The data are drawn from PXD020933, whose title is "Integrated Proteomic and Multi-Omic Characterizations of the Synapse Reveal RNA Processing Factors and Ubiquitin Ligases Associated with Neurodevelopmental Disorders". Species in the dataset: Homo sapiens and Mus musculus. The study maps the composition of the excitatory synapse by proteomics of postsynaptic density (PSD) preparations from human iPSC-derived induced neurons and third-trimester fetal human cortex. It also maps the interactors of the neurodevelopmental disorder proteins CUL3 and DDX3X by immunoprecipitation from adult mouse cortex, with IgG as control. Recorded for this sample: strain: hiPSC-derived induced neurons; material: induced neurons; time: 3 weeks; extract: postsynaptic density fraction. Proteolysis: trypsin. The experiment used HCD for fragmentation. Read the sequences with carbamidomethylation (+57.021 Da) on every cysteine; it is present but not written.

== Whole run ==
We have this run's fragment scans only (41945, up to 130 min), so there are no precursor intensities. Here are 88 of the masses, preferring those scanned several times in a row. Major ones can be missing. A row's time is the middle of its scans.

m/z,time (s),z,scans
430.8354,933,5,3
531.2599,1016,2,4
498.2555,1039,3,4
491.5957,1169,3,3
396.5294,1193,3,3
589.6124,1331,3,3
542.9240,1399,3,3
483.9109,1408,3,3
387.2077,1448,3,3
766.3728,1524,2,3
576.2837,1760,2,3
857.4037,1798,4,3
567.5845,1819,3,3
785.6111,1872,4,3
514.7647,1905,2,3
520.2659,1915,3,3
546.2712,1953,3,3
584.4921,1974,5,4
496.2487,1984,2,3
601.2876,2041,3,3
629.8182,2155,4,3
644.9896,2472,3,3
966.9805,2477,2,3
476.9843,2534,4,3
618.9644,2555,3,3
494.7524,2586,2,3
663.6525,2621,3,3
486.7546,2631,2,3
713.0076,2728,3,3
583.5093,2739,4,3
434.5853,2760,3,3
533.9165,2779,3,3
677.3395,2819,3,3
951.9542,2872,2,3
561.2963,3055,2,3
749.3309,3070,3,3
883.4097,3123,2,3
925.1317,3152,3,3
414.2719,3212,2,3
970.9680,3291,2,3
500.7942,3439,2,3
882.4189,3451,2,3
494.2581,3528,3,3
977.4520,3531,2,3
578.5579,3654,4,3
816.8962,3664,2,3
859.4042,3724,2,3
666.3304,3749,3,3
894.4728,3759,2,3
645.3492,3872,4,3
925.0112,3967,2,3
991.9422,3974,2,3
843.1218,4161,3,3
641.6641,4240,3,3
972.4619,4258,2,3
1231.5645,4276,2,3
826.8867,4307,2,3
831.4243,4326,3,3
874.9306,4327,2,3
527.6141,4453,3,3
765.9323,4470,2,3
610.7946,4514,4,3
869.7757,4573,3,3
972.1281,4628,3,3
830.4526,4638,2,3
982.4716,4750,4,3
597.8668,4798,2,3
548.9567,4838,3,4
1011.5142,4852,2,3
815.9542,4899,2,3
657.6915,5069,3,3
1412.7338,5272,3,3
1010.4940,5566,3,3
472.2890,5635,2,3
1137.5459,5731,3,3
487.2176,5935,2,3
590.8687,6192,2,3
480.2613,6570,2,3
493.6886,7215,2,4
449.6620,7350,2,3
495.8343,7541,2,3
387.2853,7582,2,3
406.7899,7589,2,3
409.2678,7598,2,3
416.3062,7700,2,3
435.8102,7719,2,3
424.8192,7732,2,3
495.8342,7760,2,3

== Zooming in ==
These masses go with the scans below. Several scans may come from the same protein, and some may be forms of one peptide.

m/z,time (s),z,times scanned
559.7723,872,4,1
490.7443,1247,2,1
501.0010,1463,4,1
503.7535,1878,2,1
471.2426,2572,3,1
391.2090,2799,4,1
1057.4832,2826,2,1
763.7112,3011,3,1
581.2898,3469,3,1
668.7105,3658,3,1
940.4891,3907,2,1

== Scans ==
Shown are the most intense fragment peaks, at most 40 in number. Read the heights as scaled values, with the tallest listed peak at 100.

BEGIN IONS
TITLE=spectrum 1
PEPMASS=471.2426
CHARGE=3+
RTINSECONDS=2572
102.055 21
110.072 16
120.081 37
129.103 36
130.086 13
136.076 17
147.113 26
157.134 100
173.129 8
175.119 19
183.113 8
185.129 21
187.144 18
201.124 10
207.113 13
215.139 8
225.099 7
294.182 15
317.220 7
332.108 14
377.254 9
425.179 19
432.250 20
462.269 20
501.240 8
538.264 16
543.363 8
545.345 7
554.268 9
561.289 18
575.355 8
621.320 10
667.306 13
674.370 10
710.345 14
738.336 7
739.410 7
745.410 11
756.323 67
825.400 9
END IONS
First choice: HSEALEALEN(+0.98)GIK
Posterior probability: 99%
From: FERM, ARHGEF and pleckstrin domain-containing protein 1 (FARP1, Q9Y4F1)
Explained peaks:
129.103,y1-H2O+
147.113,y1+
102.055,imm(E)
432.250,y4+
425.179,b4+
561.289,y5+
110.072,imm(H)
538.264,b5+
710.345,a7+
130.086,y1-NH3+
667.306,b6+
745.410,y7+
674.370,y6+
738.336,b7+
317.220,y3+
225.099,b2+

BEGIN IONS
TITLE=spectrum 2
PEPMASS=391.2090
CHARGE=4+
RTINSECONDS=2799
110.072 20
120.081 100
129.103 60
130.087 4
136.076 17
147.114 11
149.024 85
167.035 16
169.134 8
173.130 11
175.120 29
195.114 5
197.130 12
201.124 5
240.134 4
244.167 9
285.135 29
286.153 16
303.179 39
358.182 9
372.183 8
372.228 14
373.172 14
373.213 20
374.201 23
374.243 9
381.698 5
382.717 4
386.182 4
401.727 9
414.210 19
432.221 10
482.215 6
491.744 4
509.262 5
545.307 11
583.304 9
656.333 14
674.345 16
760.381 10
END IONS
First choice: FHTNFLKEIEQR
Posterior probability: 99%
From: FERM, ARHGEF and pleckstrin domain-containing protein 1 (FARP1, Q9Y4F1)
Explained peaks:
120.081,imm(F)
303.179,y2+
175.120,y1+
285.135,b2+
110.072,imm(H)
414.210,y3-H2O+
286.153,y2-NH3+
674.345,y5+
656.333,y5-H2O+
545.307,y4+
760.381,b6+
432.221,y3+
401.727,y6++
372.183,b6-NH3++
482.215,b4-H2O+
509.262,b8++
386.182,b3+

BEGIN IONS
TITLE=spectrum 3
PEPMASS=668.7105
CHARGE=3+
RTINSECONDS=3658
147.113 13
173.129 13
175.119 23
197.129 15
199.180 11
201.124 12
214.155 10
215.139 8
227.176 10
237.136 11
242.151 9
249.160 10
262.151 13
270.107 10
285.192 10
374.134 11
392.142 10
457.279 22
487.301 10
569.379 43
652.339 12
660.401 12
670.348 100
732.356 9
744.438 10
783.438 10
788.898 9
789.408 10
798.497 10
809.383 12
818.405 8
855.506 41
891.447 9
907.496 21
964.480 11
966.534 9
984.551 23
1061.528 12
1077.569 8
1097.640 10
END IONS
First choice: IKEYPLYIEGGATPVVVR
Posterior probability: 90%
From: FERM domain-containing protein 4A (FRMD4A, Q9P2Q2)
Explained peaks:
569.379,y5+
855.506,y9+
175.119,y1+
984.551,y10+
907.496,b7+
285.192,y5++
1097.640,y11+
744.438,b6+
798.497,y8+
966.534,y10-H2O+

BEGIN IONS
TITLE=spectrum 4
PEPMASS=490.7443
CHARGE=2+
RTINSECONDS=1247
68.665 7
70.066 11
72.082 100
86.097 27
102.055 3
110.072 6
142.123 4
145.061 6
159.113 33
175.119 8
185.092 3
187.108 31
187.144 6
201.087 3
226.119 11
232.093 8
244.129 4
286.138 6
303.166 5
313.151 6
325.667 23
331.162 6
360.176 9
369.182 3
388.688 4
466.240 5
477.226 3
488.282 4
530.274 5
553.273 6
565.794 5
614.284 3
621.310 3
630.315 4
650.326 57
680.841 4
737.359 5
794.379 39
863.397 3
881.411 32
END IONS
First choice: VSGSPSSGFR
Posterior probability: 99%
From: Neurofilament medium polypeptide (NEFM, P07197)
Explained peaks:
72.082,imm(V)
650.326,y6+
794.379,y8+
159.113,a2+
881.411,y9+
187.108,b2+
325.667,y6++
70.066,imm(P)
226.119,b3-H2O+
360.176,y7-H2O++
232.093,SGS internal
175.119,y1+
553.273,y5+
331.162,b4+
145.061,SG internal
313.151,b4-H2O+
737.359,y7+
466.240,y4+
303.166,a4+
388.688,y8-H2O++
244.129,b3+
863.397,y9-H2O+
185.092,SP internal
369.182,y7++

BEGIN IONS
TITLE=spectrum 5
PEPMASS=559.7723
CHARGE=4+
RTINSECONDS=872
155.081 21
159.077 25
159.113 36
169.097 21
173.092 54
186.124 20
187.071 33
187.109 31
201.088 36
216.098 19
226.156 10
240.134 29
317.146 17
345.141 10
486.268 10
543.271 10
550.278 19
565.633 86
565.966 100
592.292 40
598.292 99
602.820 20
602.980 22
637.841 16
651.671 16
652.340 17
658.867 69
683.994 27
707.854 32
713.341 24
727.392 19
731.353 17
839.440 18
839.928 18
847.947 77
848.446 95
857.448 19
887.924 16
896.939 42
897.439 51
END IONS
First choice: VSAGEPGSHPS(+79.97)PAPRRSPAGNK
Posterior probability: 45%
Other possibilities: VSAGEPGSHPSPAPRRS(+79.97)PAGNK (40%)
From: FERM, ARHGEF and pleckstrin domain-containing protein 1 (FARP1, Q9Y4F1)
Explained peaks (top candidate):
598.292,b7+
848.446,y17-H3PO4++ isotope
847.947,y17-H3PO4++
658.867,y13-H3PO4++
897.439,y17++ isotope
896.939,y17++
159.113,a2+
707.854,y13++
187.109,b2+
240.134,b3-H2O+
683.994,y20+++
169.097,b2-H2O+
727.392,y14-H3PO4++
216.098,SAG internal
887.924,y17-H2O++
345.141,SAGE internal
486.268,y5+

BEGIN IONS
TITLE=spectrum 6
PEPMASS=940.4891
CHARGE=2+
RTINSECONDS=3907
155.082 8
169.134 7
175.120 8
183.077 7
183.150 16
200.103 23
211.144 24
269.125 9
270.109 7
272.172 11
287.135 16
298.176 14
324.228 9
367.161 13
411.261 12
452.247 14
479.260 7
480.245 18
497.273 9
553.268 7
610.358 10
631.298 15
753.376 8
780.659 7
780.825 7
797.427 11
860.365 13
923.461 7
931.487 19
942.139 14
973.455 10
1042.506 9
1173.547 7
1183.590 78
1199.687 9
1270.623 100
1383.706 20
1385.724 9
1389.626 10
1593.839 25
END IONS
First choice: QASPLISPLLNDQACPR
Posterior probability: 99%
From: FERM, ARHGEF and pleckstrin domain-containing protein 1 (FARP1, Q9Y4F1)
Explained peaks:
1270.623,y11+
1183.590,y10+
1593.839,y14+
211.144,PL internal
200.103,b2+
1383.706,y12+
931.487,p-H2O++
480.245,b5-NH3+
287.135,b3+
183.150,PL-CO internal
631.298,y5+
298.176,SPL internal
860.365,y7+
367.161,b4-NH3+
411.261,SPLI internal
797.427,y14++
272.172,y2+
610.358,b6+
973.455,y8+
269.125,b3-H2O+
324.228,PLI internal
497.273,b5+
175.120,y1+
183.077,b2-NH3+
479.260,b5-H2O+
270.109,b3-NH3+

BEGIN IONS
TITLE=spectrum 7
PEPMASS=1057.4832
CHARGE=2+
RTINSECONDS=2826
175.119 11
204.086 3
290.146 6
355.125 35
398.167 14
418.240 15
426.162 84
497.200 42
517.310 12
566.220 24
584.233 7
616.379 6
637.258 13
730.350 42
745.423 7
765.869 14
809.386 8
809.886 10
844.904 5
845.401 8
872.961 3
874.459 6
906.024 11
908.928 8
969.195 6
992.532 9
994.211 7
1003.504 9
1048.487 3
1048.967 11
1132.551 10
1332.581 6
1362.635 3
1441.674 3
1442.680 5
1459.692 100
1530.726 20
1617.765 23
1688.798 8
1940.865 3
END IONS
First choice: (-17.03)-QADGAASAPTEEEEEVVKDR
Posterior probability: 99%
From: FERM, ARHGEF and pleckstrin domain-containing protein 1 (FARP1, Q9Y4F1)
Explained peaks:
1459.692,y12+
426.162,b5+
497.200,b6+
730.350,y12++
355.125,b4+
566.220,b7-H2O+
1617.765,y14+
1530.726,y13+
418.240,y3+
765.869,y13++
398.167,a5+
637.258,b8-H2O+
517.310,y4+
175.119,y1+
1048.967,p-NH3++
809.886,y14++ isotope
1132.551,y9+
1003.504,y8+
845.401,y15++ isotope
908.928,y17++
809.386,y14++
1688.798,y15+
745.423,y6+
584.233,b7+
616.379,y5+
290.146,y2+
874.459,y7+
1442.680,y12-H2O+ isotope
844.904,y15++
1362.635,y11+
1441.674,y12-H2O+

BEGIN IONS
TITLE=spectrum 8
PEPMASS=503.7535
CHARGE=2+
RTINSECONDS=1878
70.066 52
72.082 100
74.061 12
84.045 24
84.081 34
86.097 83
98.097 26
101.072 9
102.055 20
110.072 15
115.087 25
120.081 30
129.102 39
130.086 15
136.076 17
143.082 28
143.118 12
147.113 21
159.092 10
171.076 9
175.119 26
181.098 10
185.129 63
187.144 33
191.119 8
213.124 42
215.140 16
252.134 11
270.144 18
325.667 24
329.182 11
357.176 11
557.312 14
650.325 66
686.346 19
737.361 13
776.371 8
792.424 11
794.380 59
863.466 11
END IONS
First choice: (+26.02)-VSGSPSSGFR
Posterior probability: 30%
From: Neurofilament medium polypeptide (NEFM, P07197), if the peptide is right
Explained peaks:
72.082,imm(V)
650.325,y6+
185.129,a2+
794.380,y8+
70.066,imm(P)
213.124,b2+
120.081,imm(F)
98.097,a1+
175.119,y1+
325.667,y6++
270.144,b3+
737.361,y7+
357.176,b4+
252.134,b3-H2O+
329.182,a4+
776.371,y8-H2O+

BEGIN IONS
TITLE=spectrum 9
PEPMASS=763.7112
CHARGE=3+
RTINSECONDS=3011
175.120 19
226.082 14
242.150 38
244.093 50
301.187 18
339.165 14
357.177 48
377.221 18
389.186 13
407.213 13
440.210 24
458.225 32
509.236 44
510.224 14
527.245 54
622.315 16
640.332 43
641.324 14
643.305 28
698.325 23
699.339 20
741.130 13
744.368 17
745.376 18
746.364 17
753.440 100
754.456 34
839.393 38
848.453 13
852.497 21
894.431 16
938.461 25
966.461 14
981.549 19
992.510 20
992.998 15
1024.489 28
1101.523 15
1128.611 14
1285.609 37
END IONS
First choice: IQM(+15.99)LDDTQEAFEVPQRAPGK
Posterior probability: 90%
From: FERM, ARHGEF and pleckstrin domain-containing protein 1 (FARP1, Q9Y4F1)
Explained peaks:
753.440,y7+
242.150,b2+
1024.489,y18++
852.497,y8+
981.549,y9+
301.187,y3+
377.221,y7++
894.431,y16++
1128.611,y10+
389.186,b3+

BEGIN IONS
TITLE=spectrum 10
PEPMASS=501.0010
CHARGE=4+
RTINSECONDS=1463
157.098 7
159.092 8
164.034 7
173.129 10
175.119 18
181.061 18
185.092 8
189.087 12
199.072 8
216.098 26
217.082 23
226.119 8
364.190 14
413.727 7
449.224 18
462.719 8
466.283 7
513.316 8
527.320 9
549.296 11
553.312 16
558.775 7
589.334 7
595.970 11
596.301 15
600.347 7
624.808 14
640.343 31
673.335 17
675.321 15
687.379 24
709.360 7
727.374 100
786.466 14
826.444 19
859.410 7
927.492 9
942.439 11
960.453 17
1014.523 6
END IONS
First choice: SQSWSR(+14.02)GSPSTVSSSYKR
Posterior probability: 80%
From: Neurofilament medium polypeptide (NEFM, P07197), if the peptide is right
Explained peaks:
727.374,y6+
640.343,y5+
216.098,b2+
826.444,y7+
175.119,y1+
553.312,y4+
596.301,y16+++ isotope
364.190,y6++
189.087,ST internal
595.970,y16+++
927.492,y8+
185.092,SP internal
159.092,imm(W)
199.072,b2-NH3+
157.098,SP-CO internal
413.727,y7++
466.283,y3+
709.360,y6-H2O+
1014.523,y9+

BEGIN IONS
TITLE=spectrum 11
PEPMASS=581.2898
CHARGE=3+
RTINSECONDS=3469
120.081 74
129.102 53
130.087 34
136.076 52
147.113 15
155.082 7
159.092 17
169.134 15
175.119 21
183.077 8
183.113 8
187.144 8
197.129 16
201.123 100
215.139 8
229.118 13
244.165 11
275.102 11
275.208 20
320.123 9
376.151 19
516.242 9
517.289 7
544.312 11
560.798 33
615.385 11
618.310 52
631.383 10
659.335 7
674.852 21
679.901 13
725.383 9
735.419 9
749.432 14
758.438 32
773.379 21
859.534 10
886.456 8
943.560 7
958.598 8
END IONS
First choice: (+42.01)-SYTLDSLGNPSAYRR
Posterior probability: 90%
From: Neurofilament medium polypeptide (NEFM, P07197)
Explained peaks:
136.076,imm(Y)
618.310,y11++
560.798,y10++
674.852,y12++
175.119,y1+
376.151,b3-H2O+
275.102,b2-H2O+
725.383,y13++

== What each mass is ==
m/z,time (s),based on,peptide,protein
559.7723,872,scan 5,VSAGEPGSHPS(+79.97)PAPRRSPAGNK (site uncertain),FARP1
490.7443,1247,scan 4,VSGSPSSGFR,NEFM
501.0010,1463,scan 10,SQSWSR(+14.02)GSPSTVSSSYKR (uncertain),"NEFM, if the peptide is right"
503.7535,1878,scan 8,(+26.02)-VSGSPSSGFR (only a guess),"NEFM, if the peptide is right"
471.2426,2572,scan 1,HSEALEALEN(+0.98)GIK,FARP1
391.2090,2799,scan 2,FHTNFLKEIEQR,FARP1
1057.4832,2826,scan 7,(-17.03)-QADGAASAPTEEEEEVVKDR,FARP1
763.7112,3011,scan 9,IQM(+15.99)LDDTQEAFEVPQRAPGK,FARP1
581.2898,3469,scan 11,(+42.01)-SYTLDSLGNPSAYRR,NEFM
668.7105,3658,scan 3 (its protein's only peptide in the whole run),IKEYPLYIEGGATPVVVR,FRMD4A (rests on one peptide)
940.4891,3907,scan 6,QASPLISPLLNDQACPR,FARP1

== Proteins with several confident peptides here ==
- Scans 1, 2, 5, 6, 7 and 9: 6 peptides of FERM, ARHGEF and pleckstrin domain-containing protein 1 (FARP1, Q9Y4F1). These scans cover residues 44-63, 417-458, 508-524, 594-605 and 644-656 of its 1045 residues.
- Scans 4 and 11: 2 peptides of Neurofilament medium polypeptide (NEFM, P07197). These scans cover residues 2-16 and 27-36 of its 916 residues. Scans 8 and 10 may belong here too.